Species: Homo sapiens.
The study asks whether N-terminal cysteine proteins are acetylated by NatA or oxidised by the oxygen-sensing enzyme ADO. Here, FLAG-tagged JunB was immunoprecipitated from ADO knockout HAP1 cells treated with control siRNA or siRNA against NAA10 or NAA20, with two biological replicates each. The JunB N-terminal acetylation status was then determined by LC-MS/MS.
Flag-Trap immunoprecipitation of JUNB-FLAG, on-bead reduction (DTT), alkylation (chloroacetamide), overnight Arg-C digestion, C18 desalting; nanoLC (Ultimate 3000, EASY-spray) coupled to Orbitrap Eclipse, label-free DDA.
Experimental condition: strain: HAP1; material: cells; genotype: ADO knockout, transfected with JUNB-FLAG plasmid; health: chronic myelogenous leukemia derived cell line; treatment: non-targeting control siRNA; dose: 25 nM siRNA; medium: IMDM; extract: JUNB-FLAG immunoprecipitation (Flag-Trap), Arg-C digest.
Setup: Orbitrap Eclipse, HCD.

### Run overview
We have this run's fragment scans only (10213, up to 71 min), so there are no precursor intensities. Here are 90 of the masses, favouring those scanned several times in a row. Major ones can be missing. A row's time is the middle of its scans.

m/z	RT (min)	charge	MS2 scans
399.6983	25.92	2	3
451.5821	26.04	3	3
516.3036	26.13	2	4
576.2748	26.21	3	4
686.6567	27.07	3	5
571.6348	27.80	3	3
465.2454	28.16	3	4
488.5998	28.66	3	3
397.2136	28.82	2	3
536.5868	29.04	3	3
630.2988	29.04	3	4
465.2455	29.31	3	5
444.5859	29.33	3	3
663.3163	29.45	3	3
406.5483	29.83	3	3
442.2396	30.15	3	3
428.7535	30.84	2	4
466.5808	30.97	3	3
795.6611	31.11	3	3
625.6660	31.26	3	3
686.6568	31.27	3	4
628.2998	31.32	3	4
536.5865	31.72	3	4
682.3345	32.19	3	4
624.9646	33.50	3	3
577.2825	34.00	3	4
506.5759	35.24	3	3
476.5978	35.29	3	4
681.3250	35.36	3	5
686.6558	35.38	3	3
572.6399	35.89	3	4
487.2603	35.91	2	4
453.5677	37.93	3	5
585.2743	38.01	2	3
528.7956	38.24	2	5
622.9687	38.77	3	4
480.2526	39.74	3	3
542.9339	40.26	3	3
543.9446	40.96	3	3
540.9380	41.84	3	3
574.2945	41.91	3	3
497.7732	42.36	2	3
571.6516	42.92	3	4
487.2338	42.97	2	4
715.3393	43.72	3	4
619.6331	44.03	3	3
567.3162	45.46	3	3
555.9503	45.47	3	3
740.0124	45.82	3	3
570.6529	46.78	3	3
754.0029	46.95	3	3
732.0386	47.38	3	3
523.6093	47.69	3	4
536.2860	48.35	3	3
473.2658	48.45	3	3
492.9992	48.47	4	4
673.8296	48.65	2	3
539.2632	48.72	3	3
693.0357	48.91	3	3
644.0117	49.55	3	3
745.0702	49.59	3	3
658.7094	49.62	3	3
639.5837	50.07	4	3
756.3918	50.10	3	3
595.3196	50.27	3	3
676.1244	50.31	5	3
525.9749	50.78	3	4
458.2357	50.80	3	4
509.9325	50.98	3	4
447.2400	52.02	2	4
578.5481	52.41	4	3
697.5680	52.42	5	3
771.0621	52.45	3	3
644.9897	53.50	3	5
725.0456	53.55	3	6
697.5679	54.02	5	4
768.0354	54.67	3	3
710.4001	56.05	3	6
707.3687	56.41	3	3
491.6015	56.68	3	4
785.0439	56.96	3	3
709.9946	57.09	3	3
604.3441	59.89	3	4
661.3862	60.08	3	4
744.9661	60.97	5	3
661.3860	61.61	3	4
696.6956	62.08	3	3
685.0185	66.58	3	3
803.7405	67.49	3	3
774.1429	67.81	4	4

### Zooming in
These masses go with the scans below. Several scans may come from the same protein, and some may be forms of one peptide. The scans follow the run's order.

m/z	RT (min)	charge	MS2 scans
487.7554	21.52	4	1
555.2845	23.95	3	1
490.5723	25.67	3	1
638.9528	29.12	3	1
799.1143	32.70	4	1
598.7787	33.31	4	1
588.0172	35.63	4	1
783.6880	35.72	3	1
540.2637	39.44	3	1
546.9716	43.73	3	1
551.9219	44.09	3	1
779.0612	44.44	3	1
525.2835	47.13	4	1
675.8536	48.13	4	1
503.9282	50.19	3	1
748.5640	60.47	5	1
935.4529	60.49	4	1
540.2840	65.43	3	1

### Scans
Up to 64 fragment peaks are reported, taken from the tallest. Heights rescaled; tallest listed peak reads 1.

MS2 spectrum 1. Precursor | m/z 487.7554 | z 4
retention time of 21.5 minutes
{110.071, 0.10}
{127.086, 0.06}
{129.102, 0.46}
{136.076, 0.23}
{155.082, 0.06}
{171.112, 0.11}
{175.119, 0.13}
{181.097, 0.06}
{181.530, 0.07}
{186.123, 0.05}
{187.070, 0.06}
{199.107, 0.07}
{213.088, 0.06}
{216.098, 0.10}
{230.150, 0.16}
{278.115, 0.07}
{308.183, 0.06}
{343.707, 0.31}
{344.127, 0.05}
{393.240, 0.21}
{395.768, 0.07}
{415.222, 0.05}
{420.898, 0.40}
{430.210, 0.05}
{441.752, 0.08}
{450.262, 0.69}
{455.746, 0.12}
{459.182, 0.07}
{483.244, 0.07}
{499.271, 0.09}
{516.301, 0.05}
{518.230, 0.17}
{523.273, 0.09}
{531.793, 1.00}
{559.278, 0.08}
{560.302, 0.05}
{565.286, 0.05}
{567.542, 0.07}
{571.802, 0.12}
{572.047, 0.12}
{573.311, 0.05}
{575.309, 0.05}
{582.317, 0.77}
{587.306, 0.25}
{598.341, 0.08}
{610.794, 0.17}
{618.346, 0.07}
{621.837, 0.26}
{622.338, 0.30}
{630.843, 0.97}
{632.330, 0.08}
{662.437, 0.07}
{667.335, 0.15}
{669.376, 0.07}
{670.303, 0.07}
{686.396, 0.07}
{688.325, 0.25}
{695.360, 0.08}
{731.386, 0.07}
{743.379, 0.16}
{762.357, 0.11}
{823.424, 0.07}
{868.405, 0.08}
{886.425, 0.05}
Annotation: 136.076: immonium Y, 171.112: internal-VA, 175.119: y1, 181.097: internal-PT-H2O, 187.070: internal-GE, 199.107: internal-PT, 216.098: internal-SQ, 230.150: b2, 278.115: internal-YN, 343.707: y7++, 393.240: y8++, 420.898: y12+++, 441.752: y9-NH3++, 450.262: y9++, 499.271: y5-NH3, 516.301: y5, 531.793: y10++, 559.278: b6, 573.311: y11-H2O++, 582.317: y11++, 598.341: y6-NH3, 621.837: y12-H2O++, 622.338: y12-H2O++ M+1, 630.843: y12++, 669.376: y7-NH3, 688.325: b7, 695.360: y13++, 743.379: y15-H2O++, 823.424: b16++, 886.425: b9
Candidate: TKSQGGEPTYNVAVGRAGR (prob. 0.98)
Protein: Profilin-2 (PFN2, P35080)

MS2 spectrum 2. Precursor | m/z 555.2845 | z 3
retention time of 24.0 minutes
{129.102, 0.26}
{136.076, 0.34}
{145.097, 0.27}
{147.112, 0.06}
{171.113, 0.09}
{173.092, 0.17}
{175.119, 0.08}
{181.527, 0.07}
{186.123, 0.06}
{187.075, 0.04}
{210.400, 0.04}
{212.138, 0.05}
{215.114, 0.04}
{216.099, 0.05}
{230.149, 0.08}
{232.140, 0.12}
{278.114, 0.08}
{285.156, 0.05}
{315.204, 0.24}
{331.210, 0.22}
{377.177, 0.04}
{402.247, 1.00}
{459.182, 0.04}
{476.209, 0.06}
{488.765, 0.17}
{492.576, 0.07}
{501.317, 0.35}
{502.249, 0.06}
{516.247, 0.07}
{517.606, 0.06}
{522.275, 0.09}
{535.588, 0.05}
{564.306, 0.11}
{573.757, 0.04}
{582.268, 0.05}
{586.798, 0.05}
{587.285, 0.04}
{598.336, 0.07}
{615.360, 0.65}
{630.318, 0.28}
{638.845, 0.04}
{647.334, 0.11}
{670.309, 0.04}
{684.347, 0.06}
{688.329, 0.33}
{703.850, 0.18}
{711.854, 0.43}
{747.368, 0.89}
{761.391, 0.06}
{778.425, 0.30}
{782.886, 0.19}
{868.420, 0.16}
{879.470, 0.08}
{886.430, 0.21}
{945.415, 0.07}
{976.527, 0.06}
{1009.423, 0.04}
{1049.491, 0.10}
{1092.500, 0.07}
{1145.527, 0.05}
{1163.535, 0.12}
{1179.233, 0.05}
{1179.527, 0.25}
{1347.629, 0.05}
Compared with scan 1, this peptide measures about 284.16 Da lighter. Shared peaks include scan 1's b2, b7, b9 and y1. Shifted by that mass, divided by the ion's charge: scan 1's y5 to 232.140 (y2 here), y12++ to 488.765 (y9++ here).
Annotation: 136.076: immonium Y, 171.113: internal-VA, 175.119: y1, 212.138: b2-H2O, 215.114: y2-NH3, 216.099: internal-SQ, 230.149: b2, 232.140: y2, 278.114: internal-YN, 285.156: internal-NVA, 331.210: y3, 402.247: y4, 488.765: y9++, 501.317: y5, 516.247: b10-H2O++, 573.757: b11-NH3++, 582.268: b11++, 598.336: y6-NH3, 615.360: y6, 670.309: b7-H2O, 688.329: b7, 761.391: y7-NH3, 778.425: y7, 868.420: b9-H2O, 879.470: y8, 886.430: b9, 976.527: y9, 1049.491: b10, 1145.527: b11-H2O, 1163.535: b11
Candidate: TKSQGGEPTYNVAVGR (prob. 0.98)
Protein: Profilin-2 (PFN2, P35080)

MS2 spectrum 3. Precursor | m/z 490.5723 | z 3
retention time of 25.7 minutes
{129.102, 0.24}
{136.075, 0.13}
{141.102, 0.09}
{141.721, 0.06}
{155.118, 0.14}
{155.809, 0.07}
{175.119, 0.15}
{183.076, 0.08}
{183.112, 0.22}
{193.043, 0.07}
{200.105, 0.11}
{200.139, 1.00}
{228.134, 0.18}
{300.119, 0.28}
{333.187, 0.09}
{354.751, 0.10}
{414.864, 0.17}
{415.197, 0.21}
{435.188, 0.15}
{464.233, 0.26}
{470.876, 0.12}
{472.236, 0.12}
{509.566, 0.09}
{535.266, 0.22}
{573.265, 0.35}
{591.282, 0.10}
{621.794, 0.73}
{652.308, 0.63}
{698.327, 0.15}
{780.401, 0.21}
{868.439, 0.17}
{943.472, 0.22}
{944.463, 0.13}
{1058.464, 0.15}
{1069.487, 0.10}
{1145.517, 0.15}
Annotation: 136.075: immonium Y, 175.119: y1, 200.105: internal-AQ, 200.139: a2, 228.134: b2, 300.119: internal-PSD, 414.864: y10+++, 415.197: y10+++ M+1, 472.236: y7++, 573.265: y9++, 591.282: internal-PSDYK, 621.794: y10++, 652.308: y5, 780.401: y6, 943.472: y7, 1145.517: y9
Candidate: NLPSDYKYAQDR (prob. 0.99)
Protein: Pleckstrin homology domain-containing family A member 7 (PLEKHA7, Q6IQ23)

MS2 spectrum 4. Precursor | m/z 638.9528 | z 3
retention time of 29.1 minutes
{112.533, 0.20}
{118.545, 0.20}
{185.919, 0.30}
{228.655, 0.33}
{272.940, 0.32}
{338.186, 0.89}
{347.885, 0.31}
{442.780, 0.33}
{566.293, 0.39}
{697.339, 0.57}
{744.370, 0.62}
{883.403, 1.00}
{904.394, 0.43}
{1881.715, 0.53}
Annotation: 338.186: y2, 566.293: y4, 697.339: y5, 744.370: b7, 883.403: y7, 904.394: b8
Candidate: GRQVSSEC[Carbamidomethyl]QGEMLDYR (prob. 0.90)
Protein: Golgi apparatus protein 1 (GLG1, Q92896)

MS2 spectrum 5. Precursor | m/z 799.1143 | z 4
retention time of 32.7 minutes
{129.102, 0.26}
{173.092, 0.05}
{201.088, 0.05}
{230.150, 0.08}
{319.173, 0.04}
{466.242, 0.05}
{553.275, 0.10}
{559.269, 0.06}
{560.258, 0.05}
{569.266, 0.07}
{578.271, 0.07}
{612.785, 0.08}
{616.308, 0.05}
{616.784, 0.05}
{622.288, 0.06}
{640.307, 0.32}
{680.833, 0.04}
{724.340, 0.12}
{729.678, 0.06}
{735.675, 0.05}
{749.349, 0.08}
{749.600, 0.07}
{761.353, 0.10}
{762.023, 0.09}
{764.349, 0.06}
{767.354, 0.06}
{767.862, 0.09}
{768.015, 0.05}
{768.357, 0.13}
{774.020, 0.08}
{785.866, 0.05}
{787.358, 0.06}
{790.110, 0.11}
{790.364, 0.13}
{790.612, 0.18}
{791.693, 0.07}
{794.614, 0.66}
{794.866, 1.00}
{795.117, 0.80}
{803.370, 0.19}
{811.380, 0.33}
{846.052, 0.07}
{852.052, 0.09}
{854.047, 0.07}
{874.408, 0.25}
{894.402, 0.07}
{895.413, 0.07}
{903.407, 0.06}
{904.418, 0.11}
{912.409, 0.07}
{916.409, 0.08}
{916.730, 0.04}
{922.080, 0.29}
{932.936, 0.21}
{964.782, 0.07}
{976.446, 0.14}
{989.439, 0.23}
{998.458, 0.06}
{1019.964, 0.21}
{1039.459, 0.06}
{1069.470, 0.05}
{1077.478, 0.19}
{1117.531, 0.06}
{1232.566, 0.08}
Annotation: no ion series assigned
Candidate: none found

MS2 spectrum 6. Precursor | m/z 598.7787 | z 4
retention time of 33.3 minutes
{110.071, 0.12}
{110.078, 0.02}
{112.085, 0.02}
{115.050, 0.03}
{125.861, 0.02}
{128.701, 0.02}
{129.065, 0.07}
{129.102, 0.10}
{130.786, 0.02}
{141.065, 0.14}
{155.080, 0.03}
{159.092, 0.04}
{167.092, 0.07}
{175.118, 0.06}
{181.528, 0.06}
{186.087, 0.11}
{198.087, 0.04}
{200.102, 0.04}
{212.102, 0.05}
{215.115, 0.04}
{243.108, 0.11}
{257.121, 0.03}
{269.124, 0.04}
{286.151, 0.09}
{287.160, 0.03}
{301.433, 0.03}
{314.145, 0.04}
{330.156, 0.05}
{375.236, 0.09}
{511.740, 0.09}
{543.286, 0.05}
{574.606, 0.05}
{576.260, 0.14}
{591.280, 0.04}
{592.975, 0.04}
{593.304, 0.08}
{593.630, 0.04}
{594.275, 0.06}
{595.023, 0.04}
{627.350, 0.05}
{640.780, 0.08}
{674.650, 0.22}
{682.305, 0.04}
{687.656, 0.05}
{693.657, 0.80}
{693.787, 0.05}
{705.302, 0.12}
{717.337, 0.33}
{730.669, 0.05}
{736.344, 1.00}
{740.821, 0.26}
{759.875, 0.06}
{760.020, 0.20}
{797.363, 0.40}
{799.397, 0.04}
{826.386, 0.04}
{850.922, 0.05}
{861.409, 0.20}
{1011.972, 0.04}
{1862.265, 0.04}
Annotation: 112.085: immonium R-NH3, 115.050: b2, 129.065: internal-GA, 159.092: immonium W, 175.118: y1, 186.087: b3, 200.102: internal-AGA, 215.115: a4, 243.108: b4, 286.151: a5, 314.145: b5, 375.236: y3, 511.740: y8++, 574.606: y14+++, 576.260: y9++, 594.275: parent-H2O++++, 640.780: y10++, 674.650: y17+++, 693.657: y18+++, 705.302: y11++, 717.337: y19+++, 736.344: y20+++, 740.821: y12++, 760.020: y21+++, 797.363: y13++, 861.409: y14++
Candidate: GGAGAGGGWKLAEEESC[Carbamidomethyl]REDVTR (prob. 0.99)
Protein: Golgi apparatus protein 1 (GLG1, Q92896)

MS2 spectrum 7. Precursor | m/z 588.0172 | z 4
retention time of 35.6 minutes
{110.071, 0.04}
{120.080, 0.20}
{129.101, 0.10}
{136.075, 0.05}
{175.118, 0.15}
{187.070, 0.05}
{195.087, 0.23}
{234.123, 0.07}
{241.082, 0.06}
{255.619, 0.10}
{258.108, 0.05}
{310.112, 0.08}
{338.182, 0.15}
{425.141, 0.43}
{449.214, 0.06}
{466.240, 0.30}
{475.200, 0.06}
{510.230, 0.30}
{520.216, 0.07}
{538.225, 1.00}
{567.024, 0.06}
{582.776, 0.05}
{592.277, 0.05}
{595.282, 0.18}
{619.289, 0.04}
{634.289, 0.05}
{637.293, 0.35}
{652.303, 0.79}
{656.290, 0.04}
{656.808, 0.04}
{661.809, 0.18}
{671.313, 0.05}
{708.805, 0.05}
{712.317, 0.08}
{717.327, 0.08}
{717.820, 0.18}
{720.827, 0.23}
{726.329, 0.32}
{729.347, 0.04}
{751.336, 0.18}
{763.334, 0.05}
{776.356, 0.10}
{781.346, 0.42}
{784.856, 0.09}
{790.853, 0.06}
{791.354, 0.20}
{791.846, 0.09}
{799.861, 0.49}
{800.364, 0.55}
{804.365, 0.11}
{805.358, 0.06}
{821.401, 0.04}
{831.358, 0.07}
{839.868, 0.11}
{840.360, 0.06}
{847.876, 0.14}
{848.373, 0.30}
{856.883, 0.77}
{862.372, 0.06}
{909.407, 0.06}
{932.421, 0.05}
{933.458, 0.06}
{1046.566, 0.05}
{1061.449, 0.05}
Annotation: 110.071: immonium H, 120.080: immonium F, 136.075: immonium Y, 175.118: y1, 187.070: internal-EG, 195.087: b2, 258.108: internal-QE, 310.112: b3, 338.182: y2, 425.141: b4, 449.214: y3-NH3, 466.240: y3, 510.230: a5, 520.216: b5-H2O, 538.225: b5, 592.277: b10++, 595.282: y4, 619.289: b6-H2O, 634.289: y5-H2O, 637.293: b6, 652.303: y5, 661.809: y10++, 712.317: b12-NH3++, 717.327: y11-H2O++, 717.820: y11-NH3++, 720.827: b12++, 726.329: y11++, 751.336: b7, 763.334: y6-H2O, 781.346: y6, 784.856: b13++, 790.853: y12-H2O++, 791.354: y12-NH3++, 799.861: y12++, 800.364: y12++ M+1, 847.876: y13-H2O++, 848.373: y13-NH3++, 856.883: y13++, 909.407: y7
Candidate: GHDDIVNFERQEQEGEQYR (prob. 0.99)
Protein: Pleckstrin homology domain-containing family A member 7 (PLEKHA7, Q6IQ23)

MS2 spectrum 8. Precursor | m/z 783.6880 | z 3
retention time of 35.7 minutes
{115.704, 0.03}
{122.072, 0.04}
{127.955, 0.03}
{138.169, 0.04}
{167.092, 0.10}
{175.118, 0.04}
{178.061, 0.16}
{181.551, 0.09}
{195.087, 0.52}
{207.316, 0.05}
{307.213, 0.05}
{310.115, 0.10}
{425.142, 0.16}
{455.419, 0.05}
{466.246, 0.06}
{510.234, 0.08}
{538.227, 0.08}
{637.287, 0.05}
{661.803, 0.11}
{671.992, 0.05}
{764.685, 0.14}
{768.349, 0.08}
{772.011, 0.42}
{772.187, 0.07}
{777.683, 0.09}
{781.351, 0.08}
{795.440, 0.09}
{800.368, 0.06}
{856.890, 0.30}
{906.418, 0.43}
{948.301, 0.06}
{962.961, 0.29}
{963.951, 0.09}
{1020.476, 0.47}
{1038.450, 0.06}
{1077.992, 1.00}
Same neutral mass as scan 7, at another charge and at about the same time. Recurring here: scan 7's b4, b5, b6, y1, y3, y6, y10++ and y13++.
Annotation: 167.092: a2, 175.118: y1, 195.087: b2, 310.115: b3, 425.142: b4, 466.246: y3, 510.234: a5, 538.227: b5, 637.287: b6, 661.803: y10++, 764.685: y18+++, 777.683: parent-H2O+++, 781.351: y6, 856.890: y13++, 906.418: y14++, 962.961: y15++, 1020.476: y16++, 1038.450: y8, 1077.992: y17++
Candidate: GHDDIVNFERQEQEGEQYR (prob. 0.99)
Protein: Pleckstrin homology domain-containing family A member 7 (PLEKHA7, Q6IQ23)

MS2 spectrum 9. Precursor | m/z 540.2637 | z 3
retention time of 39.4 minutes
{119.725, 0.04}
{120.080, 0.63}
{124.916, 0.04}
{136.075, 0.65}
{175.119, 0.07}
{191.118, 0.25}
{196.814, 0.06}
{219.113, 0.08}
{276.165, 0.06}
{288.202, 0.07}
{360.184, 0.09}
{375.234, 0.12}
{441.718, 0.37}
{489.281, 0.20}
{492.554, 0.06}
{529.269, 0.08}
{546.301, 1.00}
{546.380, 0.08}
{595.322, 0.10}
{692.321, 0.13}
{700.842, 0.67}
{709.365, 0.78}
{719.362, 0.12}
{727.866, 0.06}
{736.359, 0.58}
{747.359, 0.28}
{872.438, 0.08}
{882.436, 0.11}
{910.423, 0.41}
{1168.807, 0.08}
Annotation: 120.080: immonium F, 136.075: immonium Y, 175.119: y1, 191.118: a2, 219.113: b2, 276.165: y2, 375.234: y3, 489.281: y4, 529.269: y5-NH3, 546.301: y5, 692.321: y11-NH3++, 700.842: y11++, 709.365: y6, 719.362: a6, 736.359: y12++, 747.359: b6, 872.438: y7, 910.423: b7
Candidate: FAGREWYYGNVTR (prob. 0.99)
Protein: Cytoplasmic protein NCK2 (NCK2, O43639)

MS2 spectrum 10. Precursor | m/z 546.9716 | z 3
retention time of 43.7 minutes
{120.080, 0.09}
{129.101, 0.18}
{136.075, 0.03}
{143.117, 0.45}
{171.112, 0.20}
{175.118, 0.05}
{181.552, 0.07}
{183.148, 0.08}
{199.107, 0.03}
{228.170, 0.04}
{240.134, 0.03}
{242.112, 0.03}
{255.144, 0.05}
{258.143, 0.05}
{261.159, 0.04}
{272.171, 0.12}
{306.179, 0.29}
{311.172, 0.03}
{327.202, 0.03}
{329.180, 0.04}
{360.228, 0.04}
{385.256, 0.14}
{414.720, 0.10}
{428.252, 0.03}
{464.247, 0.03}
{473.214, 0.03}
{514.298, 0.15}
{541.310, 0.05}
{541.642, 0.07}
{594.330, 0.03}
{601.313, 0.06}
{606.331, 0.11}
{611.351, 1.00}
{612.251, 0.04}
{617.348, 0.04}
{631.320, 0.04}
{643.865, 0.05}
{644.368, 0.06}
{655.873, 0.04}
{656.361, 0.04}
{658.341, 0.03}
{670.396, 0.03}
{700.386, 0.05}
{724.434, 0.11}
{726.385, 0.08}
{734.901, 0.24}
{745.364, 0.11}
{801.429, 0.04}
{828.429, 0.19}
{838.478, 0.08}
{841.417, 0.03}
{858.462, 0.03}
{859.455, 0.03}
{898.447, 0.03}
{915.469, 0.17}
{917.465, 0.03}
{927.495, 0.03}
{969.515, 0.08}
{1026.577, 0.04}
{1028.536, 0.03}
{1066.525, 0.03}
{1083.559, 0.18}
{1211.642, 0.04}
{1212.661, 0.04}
Annotation: 143.117: a2, 171.112: b2, 175.118: y1, 228.170: internal-VK, 240.134: b3-H2O, 255.144: y2-NH3, 258.143: b3, 272.171: y2, 306.179: y5++, 311.172: b4-H2O, 329.180: b4, 385.256: y3, 428.252: b5, 473.214: internal-NMNL, 514.298: y4, 594.330: y5-NH3, 606.331: y10++, 611.351: y5, 655.873: y11++, 670.396: b7, 724.434: y6, 726.385: y13-NH3++, 734.901: y13++, 801.429: b8, 838.478: y7, 898.447: b9-NH3, 915.469: b9, 969.515: y8, 1066.525: y9-NH3, 1083.559: y9, 1211.642: y10
Candidate: AVSAVKNMNLPEIPR (prob. 0.99)
Protein: AP-3 complex subunit sigma-1 (AP3S1, Q92572)

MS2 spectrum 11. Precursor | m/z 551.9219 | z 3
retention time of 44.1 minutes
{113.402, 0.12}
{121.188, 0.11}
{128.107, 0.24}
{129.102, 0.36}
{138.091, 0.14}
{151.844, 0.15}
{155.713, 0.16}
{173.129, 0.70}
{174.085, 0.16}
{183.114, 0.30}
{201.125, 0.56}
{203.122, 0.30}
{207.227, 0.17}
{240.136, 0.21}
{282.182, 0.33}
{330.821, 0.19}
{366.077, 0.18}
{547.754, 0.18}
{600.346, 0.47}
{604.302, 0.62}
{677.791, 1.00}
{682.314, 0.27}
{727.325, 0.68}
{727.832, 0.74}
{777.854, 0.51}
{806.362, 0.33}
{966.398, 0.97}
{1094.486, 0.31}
Annotation: 173.129: a2, 183.114: b2-H2O, 201.125: b2, 282.182: b3-H2O, 547.754: y8++, 604.302: y4, 677.791: y10++, 727.325: y11++, 727.832: y11++ M+1, 777.854: y12++, 806.362: y6, 966.398: y7, 1094.486: y8
Candidate: VTVMEKC[Carbamidomethyl]SDGWWR (prob. 0.99)
Protein: Cytoplasmic protein NCK2 (NCK2, O43639)

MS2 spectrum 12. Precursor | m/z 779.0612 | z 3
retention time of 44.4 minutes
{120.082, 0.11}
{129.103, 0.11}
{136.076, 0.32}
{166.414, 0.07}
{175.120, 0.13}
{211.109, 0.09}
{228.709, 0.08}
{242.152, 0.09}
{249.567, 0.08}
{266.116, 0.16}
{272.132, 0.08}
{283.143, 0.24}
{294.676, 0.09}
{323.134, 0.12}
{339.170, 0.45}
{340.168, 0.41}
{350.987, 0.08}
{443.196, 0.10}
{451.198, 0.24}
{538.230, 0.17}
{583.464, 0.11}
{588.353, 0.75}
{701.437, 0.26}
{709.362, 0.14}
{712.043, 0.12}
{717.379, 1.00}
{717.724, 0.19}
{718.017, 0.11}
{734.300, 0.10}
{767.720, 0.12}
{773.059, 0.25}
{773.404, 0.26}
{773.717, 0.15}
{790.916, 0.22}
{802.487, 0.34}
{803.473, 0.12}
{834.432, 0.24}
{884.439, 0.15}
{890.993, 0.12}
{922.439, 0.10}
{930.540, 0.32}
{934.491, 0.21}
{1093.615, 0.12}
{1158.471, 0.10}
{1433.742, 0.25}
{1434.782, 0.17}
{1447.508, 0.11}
Annotation: 120.082: immonium F, 136.076: immonium Y, 175.120: y1, 266.116: b3-NH3, 283.143: b3, 294.676: y5++, 323.134: b4-NH3, 340.168: b4, 451.198: b5-NH3, 538.230: b6-NH3, 588.353: y5, 701.437: y6, 717.379: y12++, 773.059: parent-H2O+++, 773.404: parent-NH3+++, 790.916: y13++, 802.487: y7, 834.432: y14++, 884.439: b9-H2O, 930.540: y8, 934.491: y16++, 1093.615: y9, 1433.742: y12
Candidate: QGPGQSLSFPENYQTLPKSTR (prob. 0.99)
Protein: Pleckstrin homology domain-containing family A member 7 (PLEKHA7, Q6IQ23)

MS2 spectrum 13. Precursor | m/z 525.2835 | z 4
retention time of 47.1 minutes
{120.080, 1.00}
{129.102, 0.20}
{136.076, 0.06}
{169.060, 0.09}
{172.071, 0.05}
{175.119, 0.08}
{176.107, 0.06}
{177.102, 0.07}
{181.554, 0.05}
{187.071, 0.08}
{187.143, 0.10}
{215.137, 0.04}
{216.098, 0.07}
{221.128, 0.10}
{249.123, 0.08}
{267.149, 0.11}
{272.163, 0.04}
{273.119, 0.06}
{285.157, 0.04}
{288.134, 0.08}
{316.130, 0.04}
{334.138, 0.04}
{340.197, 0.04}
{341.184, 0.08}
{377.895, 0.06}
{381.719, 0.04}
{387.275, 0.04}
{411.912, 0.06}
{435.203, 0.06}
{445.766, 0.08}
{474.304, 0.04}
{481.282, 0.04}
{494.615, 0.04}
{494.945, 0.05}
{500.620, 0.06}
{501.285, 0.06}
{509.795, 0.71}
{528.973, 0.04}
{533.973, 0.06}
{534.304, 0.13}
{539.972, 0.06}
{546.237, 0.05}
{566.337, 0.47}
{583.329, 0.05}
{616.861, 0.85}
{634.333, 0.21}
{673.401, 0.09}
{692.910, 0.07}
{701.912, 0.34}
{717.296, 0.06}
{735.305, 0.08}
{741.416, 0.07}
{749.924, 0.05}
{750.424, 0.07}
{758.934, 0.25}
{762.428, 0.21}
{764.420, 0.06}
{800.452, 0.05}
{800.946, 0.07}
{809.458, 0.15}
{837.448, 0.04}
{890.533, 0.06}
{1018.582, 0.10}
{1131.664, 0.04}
Annotation: 120.080: immonium F, 169.060: b2-H2O, 172.071: internal-NG, 175.119: y1, 187.071: b2, 187.143: internal-LT-CO, 215.137: internal-LT, 216.098: internal-TN, 221.128: internal-FT-CO, 249.123: internal-FT, 272.163: internal-GLT, 273.119: internal-TNG, 285.157: internal-NGL, 316.130: b3-H2O, 334.138: b3, 340.197: y9+++, 377.895: y10+++, 381.719: y6++, 387.275: y3, 445.766: y7++, 474.304: y4, 481.282: y8++, 501.285: y9-NH3++, 509.795: y9++, 539.972: y15+++, 566.337: y10++, 616.861: y11++, 634.333: y5, 673.401: y12++, 692.910: y13-H2O++, 701.912: y13++, 735.305: b7-H2O, 749.924: y14-H2O++, 750.424: y14-NH3++, 758.934: y14++, 762.428: y6, 800.452: y15-H2O++, 800.946: y15-NH3++, 809.458: y15++, 890.533: y7, 1018.582: y9, 1131.664: y10
Candidate: EGFFTNGLTLGAKKC[Carbamidomethyl]SVIR (prob. 0.99)
Protein: Profilin-2 (PFN2, P35080)

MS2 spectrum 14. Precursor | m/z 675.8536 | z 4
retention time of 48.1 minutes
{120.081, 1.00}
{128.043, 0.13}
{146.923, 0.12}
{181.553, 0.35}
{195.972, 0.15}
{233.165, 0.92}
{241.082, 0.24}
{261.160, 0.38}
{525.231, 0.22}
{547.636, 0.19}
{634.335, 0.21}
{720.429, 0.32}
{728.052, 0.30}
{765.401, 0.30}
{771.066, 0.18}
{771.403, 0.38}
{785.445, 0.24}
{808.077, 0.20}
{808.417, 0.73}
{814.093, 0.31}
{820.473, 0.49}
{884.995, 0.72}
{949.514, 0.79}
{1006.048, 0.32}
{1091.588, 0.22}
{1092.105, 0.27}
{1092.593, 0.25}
Annotation: 120.081: immonium F, 233.165: a2, 261.160: b2, 720.429: y11++, 728.052: y18+++, 771.066: y19+++, 771.403: y19+++ M+1, 814.093: y20+++, 820.473: y13++, 884.995: y14++, 949.514: y15++, 1006.048: y16++, 1091.588: y18++
Candidate: FLEEGNLEEAEIQKQRIEQLQR (prob. 0.90)
Protein: Oxysterol-binding protein-related protein 3 (OSBPL3, Q9H4L5)

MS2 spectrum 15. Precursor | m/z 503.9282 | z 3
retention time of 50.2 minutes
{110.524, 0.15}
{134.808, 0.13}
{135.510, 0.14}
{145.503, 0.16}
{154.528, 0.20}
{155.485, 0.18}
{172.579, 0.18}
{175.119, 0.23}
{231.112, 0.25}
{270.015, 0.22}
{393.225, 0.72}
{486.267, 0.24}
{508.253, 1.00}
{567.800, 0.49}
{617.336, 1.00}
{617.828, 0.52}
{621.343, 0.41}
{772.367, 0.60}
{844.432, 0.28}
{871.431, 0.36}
Annotation: 175.119: y1, 393.225: y3, 508.253: y4, 567.800: y9++, 617.336: y10++, 621.343: y5, 772.367: b6-H2O, 871.431: b7-H2O
Candidate: EFVEREVIDFAR (prob. 0.99)
Protein: Large ribosomal subunit protein mL43 (MRPL43, Q8N983)

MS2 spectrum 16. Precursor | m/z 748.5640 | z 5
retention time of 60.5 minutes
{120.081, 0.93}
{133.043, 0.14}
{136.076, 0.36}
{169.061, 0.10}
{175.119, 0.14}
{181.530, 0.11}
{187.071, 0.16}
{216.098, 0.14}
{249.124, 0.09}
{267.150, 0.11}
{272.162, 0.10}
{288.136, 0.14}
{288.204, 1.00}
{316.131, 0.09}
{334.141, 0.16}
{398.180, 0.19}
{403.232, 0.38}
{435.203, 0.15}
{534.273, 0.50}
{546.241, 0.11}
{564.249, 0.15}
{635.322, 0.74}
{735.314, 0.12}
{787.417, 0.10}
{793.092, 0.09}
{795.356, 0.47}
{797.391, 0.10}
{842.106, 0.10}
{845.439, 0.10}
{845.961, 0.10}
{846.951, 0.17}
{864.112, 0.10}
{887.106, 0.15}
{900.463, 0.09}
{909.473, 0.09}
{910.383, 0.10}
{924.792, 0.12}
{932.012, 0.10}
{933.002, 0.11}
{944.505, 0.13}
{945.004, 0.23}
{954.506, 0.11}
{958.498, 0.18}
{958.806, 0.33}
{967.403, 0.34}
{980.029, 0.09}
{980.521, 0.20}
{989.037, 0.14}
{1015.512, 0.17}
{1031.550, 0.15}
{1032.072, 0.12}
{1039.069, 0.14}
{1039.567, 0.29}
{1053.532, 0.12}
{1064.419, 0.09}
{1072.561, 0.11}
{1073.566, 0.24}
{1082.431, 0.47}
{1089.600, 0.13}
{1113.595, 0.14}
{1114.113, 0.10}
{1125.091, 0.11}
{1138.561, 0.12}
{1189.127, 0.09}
Against scan 13, this peptide measures about 1640.68 Da heavier. The peaks in common include scan 13's b2, b3 and y1. Shifted by that mass, divided by the ion's charge: that scan's y9+++ to 887.106 (y23+++ here).
Annotation: 120.081: immonium F, 133.043: immonium C(cam), 136.076: immonium Y, 169.061: b2-H2O, 175.119: y1, 187.071: b2, 216.098: internal-TN, 249.124: internal-FT, 272.162: internal-GLT, 288.204: y2, 316.131: b3-H2O, 334.141: b3, 398.180: y6++, 403.232: y3, 534.273: y4, 564.249: b5-H2O, 635.322: y5, 735.314: b7-H2O, 795.356: y6, 887.106: y23+++, 910.383: y7, 967.403: y8, 1031.550: b19-H2O++, 1064.419: y9-H2O, 1082.431: y9, 1189.127: b22-H2O++
Candidate: EGFFTNGLTLGAKKC[Carbamidomethyl]SVIRDSLYVDGDC[Carbamidomethyl]TMDIR (prob. 0.90)
Protein: Profilin-2 (PFN2, P35080)

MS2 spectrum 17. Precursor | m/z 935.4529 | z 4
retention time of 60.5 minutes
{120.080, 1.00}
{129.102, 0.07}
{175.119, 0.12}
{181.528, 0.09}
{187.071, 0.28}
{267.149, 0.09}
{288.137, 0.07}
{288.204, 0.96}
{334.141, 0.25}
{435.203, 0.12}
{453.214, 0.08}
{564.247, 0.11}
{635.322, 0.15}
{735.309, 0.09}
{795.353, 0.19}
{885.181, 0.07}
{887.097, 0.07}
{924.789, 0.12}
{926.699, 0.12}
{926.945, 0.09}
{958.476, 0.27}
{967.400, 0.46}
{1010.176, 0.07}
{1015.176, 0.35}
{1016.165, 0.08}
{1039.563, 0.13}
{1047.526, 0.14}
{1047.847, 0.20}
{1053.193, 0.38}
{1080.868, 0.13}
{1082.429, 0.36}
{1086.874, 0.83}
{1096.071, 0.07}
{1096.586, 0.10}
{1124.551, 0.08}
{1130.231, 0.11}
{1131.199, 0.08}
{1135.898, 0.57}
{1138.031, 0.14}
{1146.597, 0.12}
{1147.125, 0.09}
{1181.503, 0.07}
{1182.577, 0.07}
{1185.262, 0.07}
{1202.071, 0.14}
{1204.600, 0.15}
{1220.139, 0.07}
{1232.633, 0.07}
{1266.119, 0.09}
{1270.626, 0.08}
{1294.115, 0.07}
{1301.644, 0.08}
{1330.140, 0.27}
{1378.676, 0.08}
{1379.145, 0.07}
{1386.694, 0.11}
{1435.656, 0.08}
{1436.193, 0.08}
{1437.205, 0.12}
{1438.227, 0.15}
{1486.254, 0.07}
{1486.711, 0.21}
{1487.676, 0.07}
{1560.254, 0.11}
Same neutral mass as scan 16, in a different charge state and at about the same time. Shared peaks include scan 16's b3, y1, y2, y5, y6, y8, y9 and y23+++.
Annotation: 120.080: immonium F, 175.119: y1, 187.071: b2, 288.204: y2, 334.141: b3, 453.214: internal-GFFT, 564.247: b5-H2O, 635.322: y5, 735.309: b7-H2O, 795.353: y6, 887.097: y23+++, 958.476: y25+++, 967.400: y8, 1015.176: y27+++, 1053.193: y28+++, 1082.429: y9, 1086.874: y29+++, 1135.898: y30+++, 1138.031: y19++, 1181.503: y10, 1202.071: y20++, 1266.119: y21++, 1301.644: y22++, 1330.140: y23++, 1386.694: b25++, 1437.205: y25++
Candidate: EGFFTNGLTLGAKKC[Carbamidomethyl]SVIRDSLYVDGDC[Carbamidomethyl]TMDIR (prob. 0.99)
Protein: Profilin-2 (PFN2, P35080)

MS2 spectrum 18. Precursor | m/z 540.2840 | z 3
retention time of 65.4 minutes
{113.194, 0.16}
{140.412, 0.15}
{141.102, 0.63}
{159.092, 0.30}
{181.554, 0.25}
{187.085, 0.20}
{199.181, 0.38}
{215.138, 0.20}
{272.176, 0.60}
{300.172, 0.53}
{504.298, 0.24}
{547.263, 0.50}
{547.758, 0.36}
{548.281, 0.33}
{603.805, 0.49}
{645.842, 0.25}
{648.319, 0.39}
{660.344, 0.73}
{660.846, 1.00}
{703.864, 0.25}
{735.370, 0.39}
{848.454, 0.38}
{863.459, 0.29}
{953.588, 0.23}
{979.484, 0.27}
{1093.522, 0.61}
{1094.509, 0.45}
Annotation: 159.092: immonium W, 272.176: a2, 300.172: b2, 547.263: y8++, 603.805: y9++, 648.319: y4, 660.344: y10++, 660.846: y10++ M+1, 863.459: y6, 1093.522: y8
Candidate: LWLLDDSKTWWR (prob. 0.90)
Protein: Cytoplasmic protein NCK2 (NCK2, O43639)

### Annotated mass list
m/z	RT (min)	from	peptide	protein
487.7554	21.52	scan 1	TKSQGGEPTYNVAVGRAGR	PFN2
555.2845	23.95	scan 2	TKSQGGEPTYNVAVGR	PFN2
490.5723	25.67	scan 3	NLPSDYKYAQDR	PLEKHA7
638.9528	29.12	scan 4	GRQVSSEC[Carbamidomethyl]QGEMLDYR	GLG1
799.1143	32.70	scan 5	unknown	-
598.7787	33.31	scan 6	GGAGAGGGWKLAEEESC[Carbamidomethyl]REDVTR	GLG1
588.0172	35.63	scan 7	GHDDIVNFERQEQEGEQYR	PLEKHA7
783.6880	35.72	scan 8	GHDDIVNFERQEQEGEQYR	PLEKHA7
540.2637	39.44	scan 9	FAGREWYYGNVTR	NCK2
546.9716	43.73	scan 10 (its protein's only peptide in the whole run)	AVSAVKNMNLPEIPR	AP3S1 (rests on one peptide)
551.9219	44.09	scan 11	VTVMEKC[Carbamidomethyl]SDGWWR	NCK2
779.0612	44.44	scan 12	QGPGQSLSFPENYQTLPKSTR	PLEKHA7
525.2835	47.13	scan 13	EGFFTNGLTLGAKKC[Carbamidomethyl]SVIR	PFN2
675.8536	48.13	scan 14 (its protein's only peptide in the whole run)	FLEEGNLEEAEIQKQRIEQLQR	OSBPL3 (rests on one peptide)
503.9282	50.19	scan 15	EFVEREVIDFAR	MRPL43
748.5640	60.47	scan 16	EGFFTNGLTLGAKKC[Carbamidomethyl]SVIRDSLYVDGDC[Carbamidomethyl]TMDIR	PFN2
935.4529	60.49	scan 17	EGFFTNGLTLGAKKC[Carbamidomethyl]SVIRDSLYVDGDC[Carbamidomethyl]TMDIR	PFN2
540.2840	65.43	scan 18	LWLLDDSKTWWR	NCK2

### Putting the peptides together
- Scans 1, 2, 13, 16 and 17: 4 peptides of Profilin-2 (PFN2, P35080). These scans cover residues 57-108 of its 140 residues.
- Scans 3, 7, 8 and 12: 3 peptides of Pleckstrin homology domain-containing family A member 7 (PLEKHA7, Q6IQ23). These scans cover residues 328-346, 458-478 and 490-501 of its 1121 residues.
- Scans 4 and 6: 2 peptides of Golgi apparatus protein 1 (GLG1, Q92896). These scans cover residues 102-124 and 412-427 of its 1179 residues.
- Scans 9, 11 and 18: 3 peptides of Cytoplasmic protein NCK2 (NCK2, O43639). These scans cover residues 29-40, 138-150 and 280-292 of its 380 residues.